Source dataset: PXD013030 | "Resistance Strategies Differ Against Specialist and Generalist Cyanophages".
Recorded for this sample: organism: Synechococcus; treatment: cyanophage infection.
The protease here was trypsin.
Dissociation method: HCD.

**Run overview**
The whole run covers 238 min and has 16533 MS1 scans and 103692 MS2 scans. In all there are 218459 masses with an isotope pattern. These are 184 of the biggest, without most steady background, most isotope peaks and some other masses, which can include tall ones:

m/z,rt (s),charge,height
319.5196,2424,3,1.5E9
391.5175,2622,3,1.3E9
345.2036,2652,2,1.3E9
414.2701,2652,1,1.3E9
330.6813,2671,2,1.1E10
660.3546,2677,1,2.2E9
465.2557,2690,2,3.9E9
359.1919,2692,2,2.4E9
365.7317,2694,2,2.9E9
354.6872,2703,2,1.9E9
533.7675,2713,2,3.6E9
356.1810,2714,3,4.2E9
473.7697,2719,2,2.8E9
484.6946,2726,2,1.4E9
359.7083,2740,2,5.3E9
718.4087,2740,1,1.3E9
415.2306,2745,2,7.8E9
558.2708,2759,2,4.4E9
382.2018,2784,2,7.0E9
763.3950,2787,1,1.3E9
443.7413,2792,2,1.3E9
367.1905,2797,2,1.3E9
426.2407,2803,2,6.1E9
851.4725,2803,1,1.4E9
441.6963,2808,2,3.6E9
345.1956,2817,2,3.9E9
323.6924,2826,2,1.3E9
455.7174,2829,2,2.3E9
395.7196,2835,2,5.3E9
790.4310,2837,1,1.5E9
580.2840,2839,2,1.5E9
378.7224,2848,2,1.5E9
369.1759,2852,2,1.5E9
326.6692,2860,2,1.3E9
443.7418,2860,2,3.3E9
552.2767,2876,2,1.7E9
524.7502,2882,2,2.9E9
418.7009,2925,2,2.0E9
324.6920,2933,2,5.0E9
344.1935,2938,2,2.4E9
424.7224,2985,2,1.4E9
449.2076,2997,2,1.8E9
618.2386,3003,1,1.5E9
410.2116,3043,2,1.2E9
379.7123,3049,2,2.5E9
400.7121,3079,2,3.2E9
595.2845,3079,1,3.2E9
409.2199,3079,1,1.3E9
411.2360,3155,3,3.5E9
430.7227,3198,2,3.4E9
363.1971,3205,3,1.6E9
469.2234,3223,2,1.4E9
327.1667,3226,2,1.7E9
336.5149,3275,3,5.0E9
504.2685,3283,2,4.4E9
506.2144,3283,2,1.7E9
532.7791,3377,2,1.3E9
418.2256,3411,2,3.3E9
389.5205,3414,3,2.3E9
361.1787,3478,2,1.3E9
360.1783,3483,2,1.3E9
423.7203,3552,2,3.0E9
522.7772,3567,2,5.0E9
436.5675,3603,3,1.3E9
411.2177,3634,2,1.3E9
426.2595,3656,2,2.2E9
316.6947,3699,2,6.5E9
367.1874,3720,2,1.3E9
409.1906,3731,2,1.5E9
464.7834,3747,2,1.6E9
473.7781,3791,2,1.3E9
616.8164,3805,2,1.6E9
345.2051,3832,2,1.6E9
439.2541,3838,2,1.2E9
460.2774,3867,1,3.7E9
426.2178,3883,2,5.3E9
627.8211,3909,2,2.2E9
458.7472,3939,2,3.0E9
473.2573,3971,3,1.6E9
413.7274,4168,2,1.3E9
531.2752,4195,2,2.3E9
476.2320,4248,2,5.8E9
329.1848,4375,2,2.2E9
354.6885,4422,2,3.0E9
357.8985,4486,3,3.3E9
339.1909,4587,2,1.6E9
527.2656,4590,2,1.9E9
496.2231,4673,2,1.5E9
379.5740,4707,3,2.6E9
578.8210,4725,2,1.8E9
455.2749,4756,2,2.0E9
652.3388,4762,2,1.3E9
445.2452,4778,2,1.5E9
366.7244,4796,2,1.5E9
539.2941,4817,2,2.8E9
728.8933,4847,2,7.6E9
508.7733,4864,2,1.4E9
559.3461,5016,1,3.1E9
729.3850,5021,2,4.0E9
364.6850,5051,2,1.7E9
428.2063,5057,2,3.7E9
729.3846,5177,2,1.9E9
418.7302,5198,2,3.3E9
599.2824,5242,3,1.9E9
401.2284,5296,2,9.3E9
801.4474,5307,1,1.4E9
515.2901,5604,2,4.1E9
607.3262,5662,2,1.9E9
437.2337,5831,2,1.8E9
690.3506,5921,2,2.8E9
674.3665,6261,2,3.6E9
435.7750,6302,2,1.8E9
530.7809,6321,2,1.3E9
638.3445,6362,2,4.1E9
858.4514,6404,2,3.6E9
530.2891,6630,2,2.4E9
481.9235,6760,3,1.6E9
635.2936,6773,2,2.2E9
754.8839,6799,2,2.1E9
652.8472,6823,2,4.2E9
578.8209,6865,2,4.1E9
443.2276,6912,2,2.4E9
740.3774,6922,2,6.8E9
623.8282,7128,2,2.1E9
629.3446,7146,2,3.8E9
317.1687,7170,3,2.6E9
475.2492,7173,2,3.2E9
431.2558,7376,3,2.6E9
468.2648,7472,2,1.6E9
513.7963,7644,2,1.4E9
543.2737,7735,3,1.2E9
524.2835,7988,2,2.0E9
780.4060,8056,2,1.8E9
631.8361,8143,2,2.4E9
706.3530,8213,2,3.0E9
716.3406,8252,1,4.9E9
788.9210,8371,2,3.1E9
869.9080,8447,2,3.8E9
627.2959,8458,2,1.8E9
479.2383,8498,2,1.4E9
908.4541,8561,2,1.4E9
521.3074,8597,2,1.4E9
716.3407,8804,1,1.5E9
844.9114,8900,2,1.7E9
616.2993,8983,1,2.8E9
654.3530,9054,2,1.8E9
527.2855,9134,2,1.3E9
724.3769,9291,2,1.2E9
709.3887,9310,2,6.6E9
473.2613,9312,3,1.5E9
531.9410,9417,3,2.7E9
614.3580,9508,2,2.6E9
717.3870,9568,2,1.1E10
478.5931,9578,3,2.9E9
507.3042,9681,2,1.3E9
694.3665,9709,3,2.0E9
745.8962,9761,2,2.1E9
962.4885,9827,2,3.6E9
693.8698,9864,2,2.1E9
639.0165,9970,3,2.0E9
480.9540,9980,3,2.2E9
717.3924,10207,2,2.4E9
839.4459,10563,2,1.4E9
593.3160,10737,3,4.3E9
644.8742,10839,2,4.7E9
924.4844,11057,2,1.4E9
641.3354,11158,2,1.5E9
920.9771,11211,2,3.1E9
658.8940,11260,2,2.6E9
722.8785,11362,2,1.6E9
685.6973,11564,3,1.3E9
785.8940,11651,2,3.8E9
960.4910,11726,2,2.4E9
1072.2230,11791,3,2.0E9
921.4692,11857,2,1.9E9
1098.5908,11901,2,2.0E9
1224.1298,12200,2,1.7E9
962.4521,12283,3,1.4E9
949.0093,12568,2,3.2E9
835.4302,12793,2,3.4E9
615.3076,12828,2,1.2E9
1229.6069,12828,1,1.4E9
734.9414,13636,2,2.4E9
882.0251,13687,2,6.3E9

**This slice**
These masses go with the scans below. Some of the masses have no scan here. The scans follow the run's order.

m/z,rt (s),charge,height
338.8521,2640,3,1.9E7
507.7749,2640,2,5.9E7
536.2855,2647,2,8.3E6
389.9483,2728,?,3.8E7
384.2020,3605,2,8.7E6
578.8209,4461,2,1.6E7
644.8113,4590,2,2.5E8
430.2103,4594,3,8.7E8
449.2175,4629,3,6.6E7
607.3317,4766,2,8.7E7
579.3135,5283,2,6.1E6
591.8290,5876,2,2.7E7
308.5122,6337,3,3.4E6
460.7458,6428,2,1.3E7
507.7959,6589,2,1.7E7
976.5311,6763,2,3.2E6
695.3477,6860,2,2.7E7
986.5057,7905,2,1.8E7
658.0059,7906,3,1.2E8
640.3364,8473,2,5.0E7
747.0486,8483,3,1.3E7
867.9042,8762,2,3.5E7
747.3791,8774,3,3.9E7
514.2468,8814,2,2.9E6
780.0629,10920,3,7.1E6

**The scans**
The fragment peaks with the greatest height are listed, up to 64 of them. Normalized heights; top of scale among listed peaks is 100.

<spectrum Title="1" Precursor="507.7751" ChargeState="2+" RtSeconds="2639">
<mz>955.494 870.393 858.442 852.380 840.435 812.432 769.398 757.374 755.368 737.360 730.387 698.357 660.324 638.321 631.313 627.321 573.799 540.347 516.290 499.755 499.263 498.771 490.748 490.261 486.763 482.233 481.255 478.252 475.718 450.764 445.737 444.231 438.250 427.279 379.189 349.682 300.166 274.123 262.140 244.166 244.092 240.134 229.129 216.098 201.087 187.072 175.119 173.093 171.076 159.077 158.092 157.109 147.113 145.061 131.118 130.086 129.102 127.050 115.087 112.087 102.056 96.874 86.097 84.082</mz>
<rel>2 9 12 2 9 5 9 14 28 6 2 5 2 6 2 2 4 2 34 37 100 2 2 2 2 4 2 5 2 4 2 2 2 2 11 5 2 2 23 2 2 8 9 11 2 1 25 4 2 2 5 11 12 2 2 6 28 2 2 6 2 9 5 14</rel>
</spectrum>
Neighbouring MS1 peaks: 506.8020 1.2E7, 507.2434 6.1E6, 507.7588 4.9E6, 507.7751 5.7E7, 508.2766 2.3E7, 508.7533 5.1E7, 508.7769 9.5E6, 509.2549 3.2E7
Candidate: RQVDQAAAR
Match probability: 99%
Lower-ranked matches: none
Peak annotations: {"112.087": "imm. R-NH3", "157.109": "y(1)-H2O", "158.092": "y(1)-NH3", "175.119": "y(1)", "216.098": "internal-DQ-CO", "229.129": "y(2)-NH3", "244.092": "internal-DQ", "300.166": "y(3)-NH3", "349.682": "b(6)^2+", "481.255": "b(4)-H2O", "482.233": "b(4)-NH3", "498.771": "precursor-H2O^2+", "499.263": "b(4)", "516.290": "y(5)", "627.321": "b(5)", "631.313": "y(6)", "698.357": "b(6)", "730.387": "y(7)", "769.398": "b(7)", "812.432": "a(8)", "840.435": "b(8)", "858.442": "y(8)"}

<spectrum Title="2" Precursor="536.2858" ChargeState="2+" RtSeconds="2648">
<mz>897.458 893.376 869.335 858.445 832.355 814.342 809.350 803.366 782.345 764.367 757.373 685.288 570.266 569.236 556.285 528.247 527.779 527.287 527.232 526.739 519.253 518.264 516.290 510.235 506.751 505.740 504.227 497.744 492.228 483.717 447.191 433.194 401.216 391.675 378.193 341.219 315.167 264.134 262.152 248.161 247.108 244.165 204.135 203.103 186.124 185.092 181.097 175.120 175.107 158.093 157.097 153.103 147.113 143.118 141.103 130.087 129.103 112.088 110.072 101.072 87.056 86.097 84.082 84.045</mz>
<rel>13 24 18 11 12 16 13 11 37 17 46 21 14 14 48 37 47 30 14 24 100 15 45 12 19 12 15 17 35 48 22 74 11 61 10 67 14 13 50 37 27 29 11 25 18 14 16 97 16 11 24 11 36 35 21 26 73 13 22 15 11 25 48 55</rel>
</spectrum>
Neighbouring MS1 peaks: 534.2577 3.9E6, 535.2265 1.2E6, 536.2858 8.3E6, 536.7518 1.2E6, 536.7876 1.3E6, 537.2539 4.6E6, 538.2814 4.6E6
Compared with scan 1, this peptide measures about 57.02 Da heavier. Shared peaks include scan 1's y(1), y(5) and y(8). Shifted by that mass, divided by the ion's charge: scan 1's b(4) to 556.285, b(6)^2+ to 378.193, b(8) to 897.458.
Candidate: [Carbamidomethyl]-RQVDQAAAR
Match probability: 60%
Lower-ranked matches: none
Peak annotations: {"84.045": "imm. Q-NH3", "101.072": "imm. Q", "112.088": "imm. R-NH3", "158.093": "y(1)-NH3", "175.120": "y(1)", "378.193": "b(6)^2+", "516.290": "y(5)", "527.287": "precursor-H2O^2+", "527.779": "precursor-NH3^2+", "556.285": "b(4)", "858.445": "y(8)", "897.458": "b(8)"}

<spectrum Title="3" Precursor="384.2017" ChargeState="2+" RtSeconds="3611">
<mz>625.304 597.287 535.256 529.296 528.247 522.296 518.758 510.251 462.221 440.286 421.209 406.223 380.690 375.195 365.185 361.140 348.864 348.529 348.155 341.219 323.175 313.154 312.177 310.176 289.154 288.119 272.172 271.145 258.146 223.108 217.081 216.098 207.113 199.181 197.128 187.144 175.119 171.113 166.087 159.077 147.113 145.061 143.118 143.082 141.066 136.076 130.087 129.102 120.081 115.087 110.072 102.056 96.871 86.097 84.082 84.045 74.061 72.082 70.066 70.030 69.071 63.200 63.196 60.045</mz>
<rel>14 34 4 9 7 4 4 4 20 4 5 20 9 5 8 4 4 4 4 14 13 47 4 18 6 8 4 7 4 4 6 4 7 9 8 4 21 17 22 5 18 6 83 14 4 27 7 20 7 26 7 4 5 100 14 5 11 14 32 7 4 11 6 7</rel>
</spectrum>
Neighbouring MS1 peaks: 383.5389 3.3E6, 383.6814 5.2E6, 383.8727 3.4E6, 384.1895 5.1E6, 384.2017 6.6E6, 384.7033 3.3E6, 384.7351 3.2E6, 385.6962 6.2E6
Candidate: GLSAEYK
Match probability: 85%
Lower-ranked matches: none
Peak annotations: {"60.045": "imm. S", "84.045": "imm. E-H2O", "84.082": "imm. K-NH3", "86.097": "imm. L/I", "102.056": "imm. E", "129.102": "y(1)-H2O", "130.087": "y(1)-NH3", "136.076": "imm. Y", "143.118": "a(2)", "147.113": "y(1)", "171.113": "b(2)", "258.146": "b(3)", "288.119": "internal-SAE", "310.176": "y(2)", "375.195": "precursor-H2O^2+", "421.209": "y(3)-H2O", "510.251": "y(4)", "597.287": "y(5)"}

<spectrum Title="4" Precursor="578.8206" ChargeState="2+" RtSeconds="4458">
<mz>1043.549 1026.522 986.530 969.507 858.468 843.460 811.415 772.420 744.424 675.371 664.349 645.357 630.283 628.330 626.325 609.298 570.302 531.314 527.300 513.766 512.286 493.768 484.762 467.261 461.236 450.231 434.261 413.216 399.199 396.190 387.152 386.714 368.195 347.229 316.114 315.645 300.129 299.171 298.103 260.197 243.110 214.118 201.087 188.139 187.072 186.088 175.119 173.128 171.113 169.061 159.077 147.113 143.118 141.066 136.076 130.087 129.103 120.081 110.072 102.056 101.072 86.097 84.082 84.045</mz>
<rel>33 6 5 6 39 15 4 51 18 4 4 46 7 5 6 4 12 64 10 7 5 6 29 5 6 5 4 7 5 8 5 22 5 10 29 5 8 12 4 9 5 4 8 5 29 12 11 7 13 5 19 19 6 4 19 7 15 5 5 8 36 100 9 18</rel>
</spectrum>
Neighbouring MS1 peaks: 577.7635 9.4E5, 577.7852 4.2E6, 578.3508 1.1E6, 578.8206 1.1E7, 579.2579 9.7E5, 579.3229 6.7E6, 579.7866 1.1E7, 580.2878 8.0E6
Candidate: IGQNVNPSSIK
Match probability: 99%
Lower-ranked matches: none
Peak annotations: {"84.045": "imm. Q-NH3", "84.082": "imm. K-NH3", "86.097": "imm. L/I", "101.072": "imm. Q", "129.103": "y(1)-H2O", "130.087": "y(1)-NH3", "143.118": "a(2)", "147.113": "y(1)", "171.113": "b(2)", "186.088": "internal-GQ", "214.118": "internal-NV", "243.110": "internal-QN", "260.197": "y(2)", "299.171": "b(3)", "300.129": "internal-GQN", "347.229": "y(3)", "396.190": "b(4)-NH3", "399.199": "internal-GQNV", "413.216": "b(4)", "434.261": "y(4)", "484.762": "y(9)-H2O^2+", "493.768": "y(9)^2+", "512.286": "b(5)", "513.766": "y(10)-NH3^2+", "531.314": "y(5)", "570.302": "precursor-NH3^2+", "609.298": "b(6)-NH3", "626.325": "b(6)", "628.330": "y(6)-NH3", "645.357": "y(6)", "744.424": "y(7)", "858.468": "y(8)", "969.507": "y(9)-NH3", "986.530": "y(9)", "1026.522": "y(10)-NH3", "1043.549": "y(10)"}
Probable co-eluting peptide: DAEAPTLDQAK (2+, m/z 579.79): b(2) 187.072, b(3) 316.114, b(4) 387.152, y(4) 461.236, y(6) 675.371, y(7) 772.420, y(8) 843.460

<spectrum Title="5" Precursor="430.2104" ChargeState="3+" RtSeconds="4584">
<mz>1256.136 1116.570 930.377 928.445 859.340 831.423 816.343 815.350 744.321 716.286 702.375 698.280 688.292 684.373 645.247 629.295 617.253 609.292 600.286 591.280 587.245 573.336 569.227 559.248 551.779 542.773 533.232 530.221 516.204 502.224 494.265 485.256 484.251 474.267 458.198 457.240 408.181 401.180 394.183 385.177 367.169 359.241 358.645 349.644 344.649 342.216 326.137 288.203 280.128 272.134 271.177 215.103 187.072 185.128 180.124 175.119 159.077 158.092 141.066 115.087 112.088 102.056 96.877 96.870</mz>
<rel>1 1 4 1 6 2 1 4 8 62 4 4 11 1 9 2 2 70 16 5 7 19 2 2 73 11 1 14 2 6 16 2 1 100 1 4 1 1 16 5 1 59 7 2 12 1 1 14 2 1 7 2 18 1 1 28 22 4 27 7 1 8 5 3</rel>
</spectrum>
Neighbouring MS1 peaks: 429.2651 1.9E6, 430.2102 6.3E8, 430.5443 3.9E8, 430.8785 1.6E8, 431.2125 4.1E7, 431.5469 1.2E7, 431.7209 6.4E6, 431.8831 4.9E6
Candidate: ADDREEVDALR
Match probability: 99%
Lower-ranked matches: none
Peak annotations: {"102.056": "imm. E", "112.088": "imm. R-NH3", "158.092": "y(1)-NH3", "159.077": "a(2)", "175.119": "y(1)", "180.124": "y(3)^2+", "185.128": "internal-AL", "187.072": "b(2)", "215.103": "internal-VD", "271.177": "y(2)-NH3", "272.134": "internal-DR", "288.203": "y(2)", "342.216": "y(3)-NH3", "349.644": "b(6)-H2O^2+", "358.645": "b(6)^2+", "359.241": "y(3)", "401.180": "internal-DRE", "408.181": "b(7)^2+", "457.240": "y(4)-NH3", "458.198": "b(4)", "474.267": "y(4)", "485.256": "y(8)-H2O^2+", "494.265": "y(8)^2+", "516.204": "internal-DDRE", "530.221": "internal-DREE", "542.773": "y(9)-H2O^2+", "551.779": "y(9)^2+", "559.248": "a(5)", "569.227": "b(5)-H2O", "573.336": "y(5)", "587.245": "b(5)", "600.286": "y(10)-H2O^2+", "609.292": "y(10)^2+", "684.373": "y(6)-H2O", "688.292": "a(6)", "698.280": "b(6)-H2O", "702.375": "y(6)", "716.286": "b(6)", "815.350": "b(7)", "831.423": "y(7)", "930.377": "b(8)"}

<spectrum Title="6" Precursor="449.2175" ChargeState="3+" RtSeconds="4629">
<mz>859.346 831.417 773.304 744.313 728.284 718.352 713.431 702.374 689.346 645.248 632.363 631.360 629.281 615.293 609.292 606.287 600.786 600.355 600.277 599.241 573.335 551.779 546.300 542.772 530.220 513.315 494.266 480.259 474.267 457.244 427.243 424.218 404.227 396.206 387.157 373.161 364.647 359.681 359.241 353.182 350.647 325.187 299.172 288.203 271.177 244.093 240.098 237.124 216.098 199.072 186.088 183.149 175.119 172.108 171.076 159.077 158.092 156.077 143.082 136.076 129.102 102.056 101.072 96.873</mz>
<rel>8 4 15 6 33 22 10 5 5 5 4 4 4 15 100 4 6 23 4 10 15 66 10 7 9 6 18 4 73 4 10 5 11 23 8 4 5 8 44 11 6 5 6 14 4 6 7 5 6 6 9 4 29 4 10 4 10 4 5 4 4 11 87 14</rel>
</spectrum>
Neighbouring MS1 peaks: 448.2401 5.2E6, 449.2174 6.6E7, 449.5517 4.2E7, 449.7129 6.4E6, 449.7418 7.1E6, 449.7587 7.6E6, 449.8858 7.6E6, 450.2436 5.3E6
Compared with scan 5, this peptide measures about 57.02 Da heavier. Shared peaks include that scan's y(3), y(4), y(5), y(6), y(7), y(8)^2+, y(9)^2+ and y(10)^2+. Moved by the same mass, divided by the ion's charge: scan 5's b(2) to 244.093, b(6) to 773.304, b(6)^2+ to 387.157.
Candidate: [Carbamidomethyl]-ADDREEVDALR
Match probability: 85%
Lower-ranked matches: none
Peak annotations: {"101.072": "a(1)", "102.056": "imm. E", "158.092": "y(1)-NH3", "175.119": "y(1)", "216.098": "a(2)", "244.093": "b(2)", "271.177": "y(2)-NH3", "288.203": "y(2)", "359.241": "y(3)", "387.157": "b(6)^2+", "457.244": "y(4)-NH3", "474.267": "y(4)", "494.266": "y(8)^2+", "530.220": "internal-DREE", "542.772": "y(9)-H2O^2+", "551.779": "y(9)^2+", "573.335": "y(5)", "609.292": "y(10)^2+", "702.374": "y(6)", "773.304": "b(6)", "831.417": "y(7)"}

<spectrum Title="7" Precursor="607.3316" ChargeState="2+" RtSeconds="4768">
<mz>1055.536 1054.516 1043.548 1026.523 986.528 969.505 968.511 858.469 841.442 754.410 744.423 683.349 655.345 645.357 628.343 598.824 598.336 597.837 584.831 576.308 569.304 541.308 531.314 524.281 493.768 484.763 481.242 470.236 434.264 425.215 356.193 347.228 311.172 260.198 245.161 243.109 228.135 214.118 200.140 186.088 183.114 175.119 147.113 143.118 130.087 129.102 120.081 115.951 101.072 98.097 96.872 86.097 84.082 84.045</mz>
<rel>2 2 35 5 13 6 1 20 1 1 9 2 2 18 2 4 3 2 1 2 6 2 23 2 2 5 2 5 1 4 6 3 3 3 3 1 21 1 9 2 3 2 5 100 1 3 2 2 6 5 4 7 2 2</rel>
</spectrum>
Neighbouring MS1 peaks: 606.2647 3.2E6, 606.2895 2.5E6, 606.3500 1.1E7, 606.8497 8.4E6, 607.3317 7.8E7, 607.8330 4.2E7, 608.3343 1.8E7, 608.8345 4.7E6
Against scan 4, the neutral mass is about 57.02 Da heavier. Recurring here: that scan's y(4), y(5), y(6), y(7), y(8), y(9), y(9)^2+ and y(10). Moved by the same mass: scan 4's b(2) to 228.135, b(3) to 356.193, b(4) to 470.236, b(5) to 569.304, b(6) to 683.349.
Candidate: [Carbamidomethyl]-IGQNVNPSSIK
Match probability: 75%
Lower-ranked matches: none
Peak annotations: {"84.045": "imm. Q-NH3", "84.082": "imm. K-NH3", "86.097": "imm. L/I", "101.072": "imm. Q", "129.102": "y(1)-H2O", "130.087": "y(1)-NH3", "143.118": "a(1)", "147.113": "y(1)", "186.088": "internal-GQ", "200.140": "a(2)", "214.118": "internal-NV", "228.135": "b(2)", "243.109": "internal-QN", "260.198": "y(2)", "311.172": "internal-VNP", "347.228": "y(3)", "356.193": "b(3)", "425.215": "internal-NVNP", "434.264": "y(4)", "470.236": "b(4)", "484.763": "y(9)-H2O^2+", "493.768": "y(9)^2+", "531.314": "y(5)", "541.308": "a(5)", "569.304": "b(5)", "598.824": "precursor-NH3^2+", "645.357": "y(6)", "683.349": "b(6)", "744.423": "y(7)", "841.442": "y(8)-NH3", "858.469": "y(8)", "968.511": "y(9)-H2O", "969.505": "y(9)-NH3", "986.528": "y(9)", "1026.523": "y(10)-NH3", "1043.548": "y(10)"}

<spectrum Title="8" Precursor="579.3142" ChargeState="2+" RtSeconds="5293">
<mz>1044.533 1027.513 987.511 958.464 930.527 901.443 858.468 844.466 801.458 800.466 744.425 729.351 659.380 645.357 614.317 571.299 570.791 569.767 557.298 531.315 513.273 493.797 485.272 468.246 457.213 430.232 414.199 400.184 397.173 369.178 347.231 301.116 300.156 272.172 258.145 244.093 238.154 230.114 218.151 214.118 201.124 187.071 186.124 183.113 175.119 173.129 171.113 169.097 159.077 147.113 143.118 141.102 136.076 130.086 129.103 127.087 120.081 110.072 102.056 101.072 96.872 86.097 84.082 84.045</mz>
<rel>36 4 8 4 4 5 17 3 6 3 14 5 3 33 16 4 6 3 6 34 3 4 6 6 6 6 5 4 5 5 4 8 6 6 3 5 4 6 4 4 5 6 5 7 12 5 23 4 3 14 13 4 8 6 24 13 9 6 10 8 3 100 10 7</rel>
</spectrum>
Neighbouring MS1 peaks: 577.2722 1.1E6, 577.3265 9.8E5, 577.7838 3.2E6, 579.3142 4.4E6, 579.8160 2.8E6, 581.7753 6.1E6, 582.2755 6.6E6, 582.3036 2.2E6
Against scan 4, the neutral mass is about 0.99 Da heavier. The peaks in common include that scan's b(2), y(1), y(3), y(5), y(6), y(7) and y(8). Shifted by that mass: that scan's b(3) to 300.156, b(4) to 414.199, b(5) to 513.273, y(9) to 987.511, y(10) to 1044.533.
Candidate: IGQ[Deamidated]NVNPSSIK
Match probability: 99%
Lower-ranked matches: none
Peak annotations: {"84.082": "imm. K-NH3", "86.097": "imm. L/I", "129.103": "y(1)-H2O", "130.086": "y(1)-NH3", "143.118": "a(2)", "147.113": "y(1)", "159.077": "internal-GQ[Deamidated]-CO", "171.113": "b(2)", "173.129": "internal-SI-CO", "183.113": "internal-SI-H2O", "186.124": "internal-NV-CO", "187.071": "internal-GQ[Deamidated]", "201.124": "internal-SI", "214.118": "internal-NV", "244.093": "internal-Q[Deamidated]N", "300.156": "b(3)", "301.116": "internal-GQ[Deamidated]N", "347.231": "y(3)", "397.173": "b(4)-NH3", "400.184": "internal-GQ[Deamidated]NV", "414.199": "b(4)", "485.272": "a(5)", "513.273": "b(5)", "531.315": "y(5)", "645.357": "y(6)", "744.425": "y(7)", "858.468": "y(8)", "987.511": "y(9)", "1027.513": "y(10)-NH3", "1044.533": "y(10)"}

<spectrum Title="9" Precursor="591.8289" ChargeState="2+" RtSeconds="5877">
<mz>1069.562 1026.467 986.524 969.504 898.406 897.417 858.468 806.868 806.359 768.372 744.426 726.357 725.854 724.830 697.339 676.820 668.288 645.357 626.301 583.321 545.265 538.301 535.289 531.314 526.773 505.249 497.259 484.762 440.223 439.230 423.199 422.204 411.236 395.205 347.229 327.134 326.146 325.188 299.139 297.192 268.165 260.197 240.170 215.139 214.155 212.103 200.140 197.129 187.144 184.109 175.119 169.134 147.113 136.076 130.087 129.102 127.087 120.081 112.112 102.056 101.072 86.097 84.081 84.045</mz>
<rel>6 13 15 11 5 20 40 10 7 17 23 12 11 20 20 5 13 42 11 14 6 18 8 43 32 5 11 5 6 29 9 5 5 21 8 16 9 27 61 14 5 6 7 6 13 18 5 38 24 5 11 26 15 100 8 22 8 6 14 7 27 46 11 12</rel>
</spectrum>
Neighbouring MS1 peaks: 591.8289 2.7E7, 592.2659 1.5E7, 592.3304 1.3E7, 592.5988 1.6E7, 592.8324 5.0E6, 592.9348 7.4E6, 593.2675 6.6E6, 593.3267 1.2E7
Candidate: unknown

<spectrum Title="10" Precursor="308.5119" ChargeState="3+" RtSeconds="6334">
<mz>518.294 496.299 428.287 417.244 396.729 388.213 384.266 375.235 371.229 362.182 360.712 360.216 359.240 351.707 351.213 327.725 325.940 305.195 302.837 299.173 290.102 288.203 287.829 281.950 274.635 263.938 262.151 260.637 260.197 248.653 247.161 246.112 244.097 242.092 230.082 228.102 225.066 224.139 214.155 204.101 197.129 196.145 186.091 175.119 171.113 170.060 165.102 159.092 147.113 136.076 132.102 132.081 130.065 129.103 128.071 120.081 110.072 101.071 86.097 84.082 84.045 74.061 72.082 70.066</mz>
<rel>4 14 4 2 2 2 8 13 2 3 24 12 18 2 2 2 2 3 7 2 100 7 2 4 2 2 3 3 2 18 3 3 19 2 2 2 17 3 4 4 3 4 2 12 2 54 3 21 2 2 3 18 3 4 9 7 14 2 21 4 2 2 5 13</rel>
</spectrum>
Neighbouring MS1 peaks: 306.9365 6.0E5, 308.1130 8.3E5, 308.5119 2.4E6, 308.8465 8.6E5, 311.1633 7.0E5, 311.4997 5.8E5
Candidate: WQLHALR
Match probability: 99%
Lower-ranked matches: none
Peak annotations: {"84.045": "imm. Q-NH3", "86.097": "imm. L/I", "101.071": "imm. Q", "110.072": "imm. H", "159.092": "imm. W", "175.119": "y(1)", "248.653": "y(4)^2+", "274.635": "b(4)-NH3^2+", "288.203": "y(2)", "302.837": "precursor-NH3^3+", "305.195": "y(5)^2+", "359.240": "y(3)", "360.712": "y(6)-NH3^2+", "496.299": "y(4)"}

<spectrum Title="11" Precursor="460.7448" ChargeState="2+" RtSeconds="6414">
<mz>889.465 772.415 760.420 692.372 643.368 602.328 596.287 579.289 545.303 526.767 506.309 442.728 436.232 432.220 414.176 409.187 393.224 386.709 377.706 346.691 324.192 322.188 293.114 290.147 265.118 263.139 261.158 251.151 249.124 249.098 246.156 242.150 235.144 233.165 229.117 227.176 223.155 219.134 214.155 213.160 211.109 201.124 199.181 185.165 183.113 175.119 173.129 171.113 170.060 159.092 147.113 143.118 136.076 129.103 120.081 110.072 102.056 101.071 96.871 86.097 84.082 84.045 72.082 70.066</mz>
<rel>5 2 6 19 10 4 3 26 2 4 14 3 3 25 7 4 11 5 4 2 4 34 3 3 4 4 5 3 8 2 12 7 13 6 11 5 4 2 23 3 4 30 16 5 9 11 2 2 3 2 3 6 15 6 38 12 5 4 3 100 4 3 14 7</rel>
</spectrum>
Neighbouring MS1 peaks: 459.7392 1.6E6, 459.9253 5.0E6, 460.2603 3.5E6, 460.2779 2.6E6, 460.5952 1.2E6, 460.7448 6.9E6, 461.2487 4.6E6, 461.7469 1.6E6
Candidate: EVLFGEAR
Match probability: 98%
Lower-ranked matches: none
Peak annotations: {"72.082": "imm. V", "84.045": "imm. E-H2O", "86.097": "imm. L/I", "102.056": "a(1)", "120.081": "imm. F", "175.119": "y(1)", "185.165": "internal-VL-CO", "201.124": "a(2)", "211.109": "b(2)-H2O", "213.160": "internal-VL", "229.117": "b(2)", "233.165": "internal-LF-CO", "246.156": "y(2)", "261.158": "internal-LF", "290.147": "y(5)^2+", "324.192": "b(3)-H2O", "346.691": "y(6)^2+", "432.220": "y(4)", "579.289": "y(5)", "692.372": "y(6)"}

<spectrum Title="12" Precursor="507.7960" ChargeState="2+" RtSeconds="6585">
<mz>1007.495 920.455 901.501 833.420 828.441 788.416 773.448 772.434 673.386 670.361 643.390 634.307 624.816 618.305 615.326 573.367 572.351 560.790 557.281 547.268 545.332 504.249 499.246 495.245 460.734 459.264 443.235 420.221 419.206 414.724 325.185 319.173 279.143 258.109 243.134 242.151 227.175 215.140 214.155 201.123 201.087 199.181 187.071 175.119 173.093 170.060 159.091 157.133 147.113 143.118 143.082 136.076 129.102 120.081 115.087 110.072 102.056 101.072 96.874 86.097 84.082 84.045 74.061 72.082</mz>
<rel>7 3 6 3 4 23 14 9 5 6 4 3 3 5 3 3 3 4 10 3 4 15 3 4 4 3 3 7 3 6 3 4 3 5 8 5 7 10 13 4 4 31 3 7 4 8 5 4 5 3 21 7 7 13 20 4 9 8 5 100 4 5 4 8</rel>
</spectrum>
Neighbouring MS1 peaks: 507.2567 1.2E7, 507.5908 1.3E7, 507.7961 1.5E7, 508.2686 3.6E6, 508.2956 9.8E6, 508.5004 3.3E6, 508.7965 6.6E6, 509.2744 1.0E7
Candidate: LLDQGVELK
Match probability: 99%
Lower-ranked matches: none
Peak annotations: {"72.082": "imm. V", "84.045": "imm. E-H2O", "84.082": "imm. K-NH3", "86.097": "imm. L/I", "101.072": "imm. Q", "102.056": "imm. E", "129.102": "y(1)-H2O", "147.113": "y(1)", "199.181": "a(2)", "227.175": "b(2)", "545.332": "y(5)", "673.386": "y(6)", "788.416": "y(7)", "901.501": "y(8)"}

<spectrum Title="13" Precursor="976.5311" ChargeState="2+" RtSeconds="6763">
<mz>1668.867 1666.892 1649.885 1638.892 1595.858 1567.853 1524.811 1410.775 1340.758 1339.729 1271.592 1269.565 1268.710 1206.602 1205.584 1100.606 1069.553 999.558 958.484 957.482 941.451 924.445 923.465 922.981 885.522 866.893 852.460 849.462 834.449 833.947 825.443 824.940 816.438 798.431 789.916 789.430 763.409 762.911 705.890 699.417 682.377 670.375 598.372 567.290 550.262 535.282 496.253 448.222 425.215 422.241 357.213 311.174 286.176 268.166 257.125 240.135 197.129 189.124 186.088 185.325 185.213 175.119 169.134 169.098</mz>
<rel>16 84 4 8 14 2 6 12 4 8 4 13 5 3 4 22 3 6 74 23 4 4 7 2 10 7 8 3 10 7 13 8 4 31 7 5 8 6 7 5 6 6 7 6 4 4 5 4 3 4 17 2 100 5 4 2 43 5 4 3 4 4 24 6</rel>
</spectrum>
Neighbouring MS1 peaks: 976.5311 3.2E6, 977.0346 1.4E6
Candidate: LRGTAVTSVNTPAAANAAPVA
Match probability: 98%
Lower-ranked matches: none
Peak annotations: {"169.098": "internal-PA", "169.134": "internal-PV-CO", "186.088": "internal-AN", "189.124": "y(2)", "197.129": "internal-PV", "240.135": "internal-PAA", "257.125": "internal-AAN", "268.166": "y(3)-H2O", "286.176": "y(3)", "311.174": "internal-PAAA", "357.213": "y(4)", "425.215": "internal-PAAAN", "496.253": "internal-PAAANA", "598.372": "b(6)", "670.375": "b(14)^2+", "699.417": "b(7)", "705.890": "b(15)^2+", "762.911": "b(16)^2+", "763.409": "b(16)^2+ iso1", "789.430": "b(17)-H2O^2+", "789.916": "b(17)-NH3^2+", "798.431": "b(17)^2+", "824.940": "b(18)-H2O^2+", "825.443": "b(18)-NH3^2+", "833.947": "b(18)^2+", "834.449": "b(18)^2+ iso1", "852.460": "y(10)", "885.522": "b(9)", "999.558": "b(10)", "1100.606": "b(11)", "1268.710": "b(13)", "1339.729": "b(14)", "1410.775": "b(15)", "1524.811": "b(16)", "1567.853": "a(17)", "1595.858": "b(17)", "1638.892": "a(18)", "1649.885": "b(18)-NH3", "1666.892": "b(18)"}

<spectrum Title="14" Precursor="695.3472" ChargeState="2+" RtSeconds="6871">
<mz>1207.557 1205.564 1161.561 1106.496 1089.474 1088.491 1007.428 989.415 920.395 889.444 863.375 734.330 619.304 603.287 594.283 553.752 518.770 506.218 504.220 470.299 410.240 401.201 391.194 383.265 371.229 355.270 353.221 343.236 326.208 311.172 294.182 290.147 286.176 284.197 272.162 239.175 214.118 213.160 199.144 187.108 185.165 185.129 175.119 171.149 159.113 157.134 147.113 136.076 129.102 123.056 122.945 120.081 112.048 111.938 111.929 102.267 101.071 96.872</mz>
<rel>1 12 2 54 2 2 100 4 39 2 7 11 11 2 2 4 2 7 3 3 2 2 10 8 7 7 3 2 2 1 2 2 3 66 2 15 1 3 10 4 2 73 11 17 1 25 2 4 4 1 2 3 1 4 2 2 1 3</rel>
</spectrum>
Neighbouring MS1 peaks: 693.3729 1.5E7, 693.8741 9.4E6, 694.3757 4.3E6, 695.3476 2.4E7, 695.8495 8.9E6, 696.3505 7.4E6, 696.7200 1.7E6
Candidate: ALVVSGEDIDTDR
Match probability: 99%
Lower-ranked matches: none
Peak annotations: {"157.134": "a(2)", "159.113": "internal-VS-CO", "171.149": "internal-VV-CO", "175.119": "y(1)", "185.129": "b(2)", "185.165": "internal-LV-CO", "187.108": "internal-VS", "199.144": "internal-VV", "213.160": "internal-LV", "284.197": "b(3)", "286.176": "internal-VVS", "290.147": "y(2)", "355.270": "a(4)", "383.265": "b(4)", "391.194": "y(3)", "470.299": "b(5)", "504.220": "y(9)^2+", "506.218": "y(4)", "553.752": "y(10)^2+", "594.283": "y(11)-H2O^2+", "603.287": "y(11)^2+", "619.304": "y(5)", "734.330": "y(6)", "863.375": "y(7)", "920.395": "y(8)", "989.415": "y(9)-H2O", "1007.428": "y(9)", "1088.491": "y(10)-H2O", "1089.474": "y(10)-NH3", "1106.496": "y(10)", "1205.564": "y(11)"}

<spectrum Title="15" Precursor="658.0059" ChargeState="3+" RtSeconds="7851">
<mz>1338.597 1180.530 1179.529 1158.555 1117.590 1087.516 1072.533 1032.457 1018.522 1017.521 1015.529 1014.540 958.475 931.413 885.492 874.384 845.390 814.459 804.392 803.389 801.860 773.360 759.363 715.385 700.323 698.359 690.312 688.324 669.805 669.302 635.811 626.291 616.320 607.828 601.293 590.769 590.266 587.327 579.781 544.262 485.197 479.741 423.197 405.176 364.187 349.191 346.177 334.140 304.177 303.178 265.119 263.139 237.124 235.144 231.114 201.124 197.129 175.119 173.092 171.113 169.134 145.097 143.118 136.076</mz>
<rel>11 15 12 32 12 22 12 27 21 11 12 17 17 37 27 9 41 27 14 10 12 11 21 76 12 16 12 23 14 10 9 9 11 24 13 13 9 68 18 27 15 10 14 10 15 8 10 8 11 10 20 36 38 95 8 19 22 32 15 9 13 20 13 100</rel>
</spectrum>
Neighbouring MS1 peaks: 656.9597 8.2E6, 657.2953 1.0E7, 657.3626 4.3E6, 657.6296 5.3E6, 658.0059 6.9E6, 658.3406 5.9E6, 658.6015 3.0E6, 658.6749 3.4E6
Candidate: RFPSQNDLEAVQGNIQR
Match probability: 99%
Lower-ranked matches: none
Peak annotations: {"175.119": "y(1)", "303.178": "y(2)", "304.177": "b(2)", "423.197": "b(7)^2+", "479.741": "b(8)^2+", "544.262": "b(9)^2+", "579.781": "b(10)^2+", "587.327": "y(5)", "616.320": "b(5)", "698.359": "y(6)-NH3", "715.385": "y(6)", "814.459": "y(7)", "845.390": "b(7)", "885.492": "y(8)", "958.475": "b(8)", "1014.540": "y(9)", "1087.516": "b(9)", "1158.555": "b(10)"}

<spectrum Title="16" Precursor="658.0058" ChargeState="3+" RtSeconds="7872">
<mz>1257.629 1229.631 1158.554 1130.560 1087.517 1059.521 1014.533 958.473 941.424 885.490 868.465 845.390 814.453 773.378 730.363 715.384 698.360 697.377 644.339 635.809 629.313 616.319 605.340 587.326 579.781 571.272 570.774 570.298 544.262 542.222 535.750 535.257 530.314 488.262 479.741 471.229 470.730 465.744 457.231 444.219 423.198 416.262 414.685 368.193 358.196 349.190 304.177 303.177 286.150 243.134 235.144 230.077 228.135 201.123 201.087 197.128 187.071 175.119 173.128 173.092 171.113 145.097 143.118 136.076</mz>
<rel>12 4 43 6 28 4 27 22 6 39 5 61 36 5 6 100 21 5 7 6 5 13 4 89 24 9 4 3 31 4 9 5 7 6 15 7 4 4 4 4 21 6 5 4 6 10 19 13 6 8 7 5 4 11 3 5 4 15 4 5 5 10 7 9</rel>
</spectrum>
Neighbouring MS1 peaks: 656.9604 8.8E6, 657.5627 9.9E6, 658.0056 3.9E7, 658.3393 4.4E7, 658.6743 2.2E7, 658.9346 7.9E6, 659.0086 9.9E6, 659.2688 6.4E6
The same precursor as scan 15 and at about the same time. Recurring here: scan 15's b(10)^2+, y(1), y(2), y(5), y(6), y(7), y(8) and y(9).
Candidate: RFPSQNDLEAVQGNIQR
Match probability: 99%
Lower-ranked matches: none
Peak annotations: {"143.118": "internal-AV-CO", "171.113": "internal-AV", "173.092": "internal-EA-CO", "175.119": "y(1)", "201.087": "internal-EA", "228.135": "internal-VQ", "230.077": "internal-ND", "243.134": "internal-LE", "286.150": "y(2)-NH3", "303.177": "y(2)", "304.177": "b(2)", "358.196": "y(6)^2+", "414.685": "b(7)-NH3^2+", "416.262": "y(3)", "423.198": "b(7)^2+", "479.741": "b(8)^2+", "488.262": "b(4)", "535.257": "b(9)-H2O^2+", "535.750": "b(9)-NH3^2+", "542.222": "internal-PSQND", "544.262": "b(9)^2+", "570.298": "y(5)-NH3", "570.774": "b(10)-H2O^2+", "571.272": "b(10)-NH3^2+", "579.781": "b(10)^2+", "587.326": "y(5)", "616.319": "b(5)", "629.313": "b(11)^2+", "698.360": "y(6)-NH3", "715.384": "y(6)", "730.363": "b(6)", "814.453": "y(7)", "845.390": "b(7)", "868.465": "y(8)-NH3", "885.490": "y(8)", "958.473": "b(8)", "1014.533": "y(9)", "1059.521": "a(9)", "1087.517": "b(9)", "1130.560": "a(10)", "1158.554": "b(10)", "1229.631": "a(11)", "1257.629": "b(11)"}

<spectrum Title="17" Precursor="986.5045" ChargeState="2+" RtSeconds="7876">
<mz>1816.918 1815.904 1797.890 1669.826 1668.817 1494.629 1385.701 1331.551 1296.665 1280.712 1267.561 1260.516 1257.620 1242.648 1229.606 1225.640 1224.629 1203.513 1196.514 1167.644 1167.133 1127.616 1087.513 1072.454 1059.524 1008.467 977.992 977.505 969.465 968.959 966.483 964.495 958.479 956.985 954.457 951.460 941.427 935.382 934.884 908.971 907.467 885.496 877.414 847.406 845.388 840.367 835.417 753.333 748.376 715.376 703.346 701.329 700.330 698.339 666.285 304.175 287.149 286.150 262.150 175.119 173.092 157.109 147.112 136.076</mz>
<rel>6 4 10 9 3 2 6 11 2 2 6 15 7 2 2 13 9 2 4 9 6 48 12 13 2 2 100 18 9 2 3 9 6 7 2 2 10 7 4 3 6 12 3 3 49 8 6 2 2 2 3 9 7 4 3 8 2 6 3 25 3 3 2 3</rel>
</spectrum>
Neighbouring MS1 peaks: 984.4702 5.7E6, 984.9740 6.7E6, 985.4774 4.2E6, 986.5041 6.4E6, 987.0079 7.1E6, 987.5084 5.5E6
The same neutral mass as scan 16, at another charge and at about the same time. Shared peaks include scan 16's b(2), b(7), b(8), b(9), b(11), y(1), y(6) and y(8).
Candidate: RFPSQNDLEAVQGNIQR
Match probability: 99%
Lower-ranked matches: none
Peak annotations: {"157.109": "y(1)-H2O", "175.119": "y(1)", "286.150": "y(2)-NH3", "287.149": "b(2)-NH3", "304.175": "b(2)", "715.376": "y(6)", "835.417": "b(15)^2+", "845.388": "b(7)", "885.496": "y(8)", "958.479": "b(8)", "977.505": "precursor-H2O^2+", "977.992": "precursor-NH3^2+", "1059.524": "a(9)", "1087.513": "b(9)", "1127.616": "y(10)", "1224.629": "y(11)-H2O", "1242.648": "y(11)", "1257.620": "b(11)", "1385.701": "b(12)", "1668.817": "y(15)", "1669.826": "b(15)", "1797.890": "b(16)", "1815.904": "y(16)", "1816.918": "y(16) iso1"}

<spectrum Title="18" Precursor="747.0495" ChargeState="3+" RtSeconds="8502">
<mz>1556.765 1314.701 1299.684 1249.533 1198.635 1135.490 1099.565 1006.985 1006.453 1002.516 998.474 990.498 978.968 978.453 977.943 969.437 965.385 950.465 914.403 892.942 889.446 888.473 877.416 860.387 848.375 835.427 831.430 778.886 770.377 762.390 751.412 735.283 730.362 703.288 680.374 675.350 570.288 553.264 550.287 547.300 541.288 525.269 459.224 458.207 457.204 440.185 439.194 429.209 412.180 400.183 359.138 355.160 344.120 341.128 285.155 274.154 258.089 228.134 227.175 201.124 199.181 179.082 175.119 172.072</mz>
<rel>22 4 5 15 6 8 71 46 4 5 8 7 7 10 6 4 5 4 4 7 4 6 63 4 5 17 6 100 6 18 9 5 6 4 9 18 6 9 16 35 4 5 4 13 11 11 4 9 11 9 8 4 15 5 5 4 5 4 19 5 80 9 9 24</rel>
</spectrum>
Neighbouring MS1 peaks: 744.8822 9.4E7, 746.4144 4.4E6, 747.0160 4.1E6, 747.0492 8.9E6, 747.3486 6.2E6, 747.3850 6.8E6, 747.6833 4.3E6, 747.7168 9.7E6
Candidate: LIGGNDLPC[Carbamidomethyl]TVPNHASALYAR
Match probability: 99%
Lower-ranked matches: none
Peak annotations: {"172.072": "internal-GN", "175.119": "y(1)", "199.181": "a(2)", "201.124": "internal-TV", "227.175": "b(2)", "228.134": "internal-IGG", "258.089": "internal-PC[Carbamidomethyl]", "341.128": "internal-PC[Carbamidomethyl]T-H2O", "344.120": "internal-GGND", "359.138": "internal-PC[Carbamidomethyl]T", "400.183": "internal-GNDL", "458.207": "internal-PC[Carbamidomethyl]TV", "550.287": "y(10)^2+", "553.264": "b(6)-NH3", "570.288": "b(6)", "680.374": "y(6)", "730.362": "y(13)^2+", "751.412": "y(7)", "770.377": "y(14)-NH3^2+", "778.886": "y(14)^2+", "835.427": "y(15)^2+", "888.473": "y(8)", "892.942": "y(16)^2+", "998.474": "y(19)-NH3^2+", "1002.516": "y(9)", "1006.985": "y(19)^2+", "1099.565": "y(10)", "1198.635": "y(11)", "1299.684": "y(12)", "1556.765": "y(14)"}

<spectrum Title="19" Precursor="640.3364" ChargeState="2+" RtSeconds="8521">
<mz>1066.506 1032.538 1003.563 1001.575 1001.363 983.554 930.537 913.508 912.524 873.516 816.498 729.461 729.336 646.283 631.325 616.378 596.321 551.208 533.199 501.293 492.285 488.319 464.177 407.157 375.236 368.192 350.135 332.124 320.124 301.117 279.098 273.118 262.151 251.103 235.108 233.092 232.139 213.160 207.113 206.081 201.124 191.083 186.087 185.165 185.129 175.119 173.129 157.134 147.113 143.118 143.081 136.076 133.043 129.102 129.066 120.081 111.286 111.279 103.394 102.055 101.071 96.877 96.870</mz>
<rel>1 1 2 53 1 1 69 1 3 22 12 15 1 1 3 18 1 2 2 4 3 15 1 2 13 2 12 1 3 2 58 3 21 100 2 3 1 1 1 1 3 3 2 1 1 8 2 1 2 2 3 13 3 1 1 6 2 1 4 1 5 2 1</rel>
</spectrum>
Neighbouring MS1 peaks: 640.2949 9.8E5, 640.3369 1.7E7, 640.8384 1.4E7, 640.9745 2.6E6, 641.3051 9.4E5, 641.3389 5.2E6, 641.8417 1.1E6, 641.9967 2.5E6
Candidate: DYAGGSLQLISR
Match probability: 99%
Lower-ranked matches: none
Peak annotations: {"101.071": "imm. Q", "129.066": "internal-AG", "136.076": "imm. Y", "173.129": "internal-SL-CO", "175.119": "y(1)", "186.087": "internal-AGG", "201.124": "internal-SL", "207.113": "internal-YA-CO", "235.108": "internal-YA", "251.103": "a(2)", "262.151": "y(2)", "273.118": "internal-AGGS", "279.098": "b(2)", "332.124": "b(3)-H2O", "350.135": "b(3)", "375.236": "y(3)", "407.157": "b(4)", "464.177": "b(5)", "488.319": "y(4)", "492.285": "y(10)-H2O^2+", "501.293": "y(10)^2+", "533.199": "b(6)-H2O", "551.208": "b(6)", "616.378": "y(5)", "631.325": "precursor-H2O^2+", "646.283": "b(7)-H2O", "729.461": "y(6)", "816.498": "y(7)", "873.516": "y(8)", "912.524": "y(9)-H2O", "913.508": "y(9)-NH3", "930.537": "y(9)", "1001.575": "y(10)"}

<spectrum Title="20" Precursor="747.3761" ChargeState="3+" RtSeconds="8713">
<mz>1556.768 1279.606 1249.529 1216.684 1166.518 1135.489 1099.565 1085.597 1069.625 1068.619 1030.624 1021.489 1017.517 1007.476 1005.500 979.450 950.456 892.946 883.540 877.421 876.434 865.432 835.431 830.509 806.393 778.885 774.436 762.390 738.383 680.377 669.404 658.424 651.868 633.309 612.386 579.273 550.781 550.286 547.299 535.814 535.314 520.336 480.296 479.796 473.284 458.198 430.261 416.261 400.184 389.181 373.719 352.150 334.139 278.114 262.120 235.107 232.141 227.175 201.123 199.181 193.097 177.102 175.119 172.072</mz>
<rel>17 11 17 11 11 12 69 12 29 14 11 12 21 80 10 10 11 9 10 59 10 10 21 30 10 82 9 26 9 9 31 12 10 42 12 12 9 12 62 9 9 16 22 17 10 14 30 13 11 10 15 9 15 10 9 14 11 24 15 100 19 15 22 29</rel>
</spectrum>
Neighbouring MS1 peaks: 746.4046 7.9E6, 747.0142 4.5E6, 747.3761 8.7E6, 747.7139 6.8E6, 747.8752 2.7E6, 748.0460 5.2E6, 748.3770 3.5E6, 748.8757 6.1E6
Compared with scan 18, this peptide measures about 0.98 Da heavier. Recurring here: scan 18's y(1), y(6), y(10), y(10)^2+, y(14), y(14)^2+, y(15)^2+ and y(16)^2+. Shifted by that mass, divided by the ion's charge: scan 18's y(19)^2+ to 1007.476.
Candidate: LIGGN[Deamidated]DLPC[Carbamidomethyl]TVPNHASALYAR
Match probability: 90%
Lower-ranked matches: none
Peak annotations: {"175.119": "y(1)", "199.181": "a(2)", "227.175": "b(2)", "550.286": "y(10)^2+", "680.377": "y(6)", "778.885": "y(14)^2+", "835.431": "y(15)^2+", "892.946": "y(16)^2+", "950.456": "y(17)^2+", "1007.476": "y(19)^2+", "1099.565": "y(10)", "1556.768": "y(14)"}

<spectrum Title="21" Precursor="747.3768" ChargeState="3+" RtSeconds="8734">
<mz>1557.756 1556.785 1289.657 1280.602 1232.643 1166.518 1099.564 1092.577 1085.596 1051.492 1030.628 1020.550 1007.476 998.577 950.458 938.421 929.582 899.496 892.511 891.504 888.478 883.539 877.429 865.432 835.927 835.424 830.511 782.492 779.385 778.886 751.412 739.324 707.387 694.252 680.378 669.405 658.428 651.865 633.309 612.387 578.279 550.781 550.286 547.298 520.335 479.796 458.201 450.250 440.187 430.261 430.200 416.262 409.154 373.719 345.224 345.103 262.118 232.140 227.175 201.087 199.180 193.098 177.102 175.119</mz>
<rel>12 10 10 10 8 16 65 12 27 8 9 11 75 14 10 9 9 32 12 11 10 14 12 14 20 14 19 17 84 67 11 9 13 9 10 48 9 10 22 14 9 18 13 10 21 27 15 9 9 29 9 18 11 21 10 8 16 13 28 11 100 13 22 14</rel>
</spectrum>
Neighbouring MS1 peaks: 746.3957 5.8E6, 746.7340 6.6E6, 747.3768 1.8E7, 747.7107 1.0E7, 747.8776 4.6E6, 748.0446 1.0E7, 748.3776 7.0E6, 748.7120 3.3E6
Same precursor as scan 20 and at about the same time. Shared peaks include scan 20's y(1), y(6), y(10), y(10)^2+, y(14)^2+, y(15)^2+, y(17)^2+ and y(19)^2+.
Candidate: LIGGN[Deamidated]DLPC[Carbamidomethyl]TVPNHASALYAR
Match probability: 85%
Lower-ranked matches: none
Peak annotations: {"175.119": "y(1)", "199.180": "a(2)", "227.175": "b(2)", "345.103": "internal-GGN[Deamidated]D", "550.286": "y(10)^2+", "680.378": "y(6)", "751.412": "y(7)", "778.886": "y(14)^2+", "779.385": "y(14)^2+ iso1", "835.424": "y(15)^2+", "835.927": "y(15)^2+ iso1", "888.478": "y(8)", "950.458": "y(17)^2+", "1007.476": "y(19)^2+", "1099.564": "y(10)"}

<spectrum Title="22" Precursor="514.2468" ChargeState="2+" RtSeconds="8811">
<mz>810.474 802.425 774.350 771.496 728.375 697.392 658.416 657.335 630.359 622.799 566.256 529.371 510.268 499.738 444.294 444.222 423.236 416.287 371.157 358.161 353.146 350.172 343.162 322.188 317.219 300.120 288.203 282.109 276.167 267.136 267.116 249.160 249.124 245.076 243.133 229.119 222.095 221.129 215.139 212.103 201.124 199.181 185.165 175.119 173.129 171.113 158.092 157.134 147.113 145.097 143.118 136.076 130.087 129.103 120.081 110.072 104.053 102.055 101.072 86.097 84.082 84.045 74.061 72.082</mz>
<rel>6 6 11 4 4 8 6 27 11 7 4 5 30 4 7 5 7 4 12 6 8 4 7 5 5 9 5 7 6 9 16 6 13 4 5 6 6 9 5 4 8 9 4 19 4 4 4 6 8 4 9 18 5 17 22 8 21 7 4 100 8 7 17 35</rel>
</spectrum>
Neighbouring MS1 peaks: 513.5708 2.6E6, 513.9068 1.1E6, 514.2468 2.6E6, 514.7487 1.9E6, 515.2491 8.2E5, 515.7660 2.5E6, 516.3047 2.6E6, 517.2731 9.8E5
Candidate: [Gln->pyro-Glu]-QSTAFSFTR
Match probability: 99%
Lower-ranked matches: none
Peak annotations: {"74.061": "imm. T", "84.045": "a(1)", "101.072": "imm. Q", "120.081": "imm. F", "158.092": "y(1)-NH3", "175.119": "y(1)", "276.167": "y(2)", "282.109": "b(3)-H2O", "300.120": "b(3)", "343.162": "a(4)", "353.146": "b(4)-H2O", "371.157": "b(4)", "423.236": "y(3)", "510.268": "y(4)", "657.335": "y(5)", "728.375": "y(6)"}

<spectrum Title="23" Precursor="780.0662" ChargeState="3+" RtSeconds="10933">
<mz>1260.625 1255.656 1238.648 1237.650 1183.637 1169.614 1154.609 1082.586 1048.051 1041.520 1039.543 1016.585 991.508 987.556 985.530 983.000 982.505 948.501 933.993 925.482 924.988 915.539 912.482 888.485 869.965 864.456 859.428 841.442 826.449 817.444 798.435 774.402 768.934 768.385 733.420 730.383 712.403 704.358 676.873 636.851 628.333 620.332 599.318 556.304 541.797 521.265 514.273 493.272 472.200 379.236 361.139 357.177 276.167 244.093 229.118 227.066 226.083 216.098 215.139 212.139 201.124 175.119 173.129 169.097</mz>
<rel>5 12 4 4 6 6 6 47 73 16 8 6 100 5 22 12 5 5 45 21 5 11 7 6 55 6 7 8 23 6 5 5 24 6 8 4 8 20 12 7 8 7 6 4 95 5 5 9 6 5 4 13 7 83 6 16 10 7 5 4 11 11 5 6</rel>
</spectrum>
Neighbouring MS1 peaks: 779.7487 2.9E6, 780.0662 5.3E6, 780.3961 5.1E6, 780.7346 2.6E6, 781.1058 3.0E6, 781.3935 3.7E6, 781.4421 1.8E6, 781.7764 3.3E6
Candidate: DQLDQSDALLQALEQRPQNR
Match probability: 99%
Lower-ranked matches: none
Peak annotations: {"175.119": "y(1)", "201.124": "internal-LD-CO", "216.098": "a(2)", "226.083": "b(2)-H2O", "227.066": "b(2)-NH3", "229.118": "internal-LD", "244.093": "b(2)", "357.177": "b(3)", "472.200": "b(4)", "514.273": "y(4)", "556.304": "y(9)^2+", "620.332": "y(10)^2+", "676.873": "y(11)^2+", "733.420": "y(12)^2+", "768.934": "y(13)^2+", "798.435": "y(6)", "817.444": "y(14)-H2O^2+", "826.449": "y(14)^2+", "869.965": "y(15)^2+", "924.988": "y(16)-H2O^2+", "925.482": "y(16)-NH3^2+", "933.993": "y(16)^2+", "982.505": "y(17)-H2O^2+", "983.000": "y(17)-NH3^2+", "991.508": "y(17)^2+", "1039.543": "y(18)-NH3^2+", "1048.051": "y(18)^2+"}

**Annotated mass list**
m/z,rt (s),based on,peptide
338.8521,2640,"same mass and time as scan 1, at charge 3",RQVDQAAAR
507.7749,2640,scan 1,RQVDQAAAR
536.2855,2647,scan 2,[Carbamidomethyl]-RQVDQAAAR (uncertain)
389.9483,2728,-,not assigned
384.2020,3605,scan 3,GLSAEYK
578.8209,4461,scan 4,IGQNVNPSSIK
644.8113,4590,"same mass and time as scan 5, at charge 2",ADDREEVDALR
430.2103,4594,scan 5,ADDREEVDALR
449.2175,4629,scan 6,[Carbamidomethyl]-ADDREEVDALR
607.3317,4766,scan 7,[Carbamidomethyl]-IGQNVNPSSIK (uncertain)
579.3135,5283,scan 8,IGQ[Deamidated]NVNPSSIK
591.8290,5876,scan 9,not assigned
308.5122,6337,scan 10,WQLHALR
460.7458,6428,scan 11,EVLFGEAR
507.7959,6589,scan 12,LLDQGVELK
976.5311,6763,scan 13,LRGTAVTSVNTPAAANAAPVA
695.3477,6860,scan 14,ALVVSGEDIDTDR
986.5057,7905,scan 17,RFPSQNDLEAVQGNIQR
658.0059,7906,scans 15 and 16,RFPSQNDLEAVQGNIQR
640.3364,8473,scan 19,DYAGGSLQLISR
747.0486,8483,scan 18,LIGGNDLPC[Carbamidomethyl]TVPNHASALYAR
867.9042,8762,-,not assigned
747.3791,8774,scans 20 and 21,LIGGN[Deamidated]DLPC[Carbamidomethyl]TVPNHASALYAR
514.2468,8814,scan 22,[Gln->pyro-Glu]-QSTAFSFTR
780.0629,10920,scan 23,DQLDQSDALLQALEQRPQNR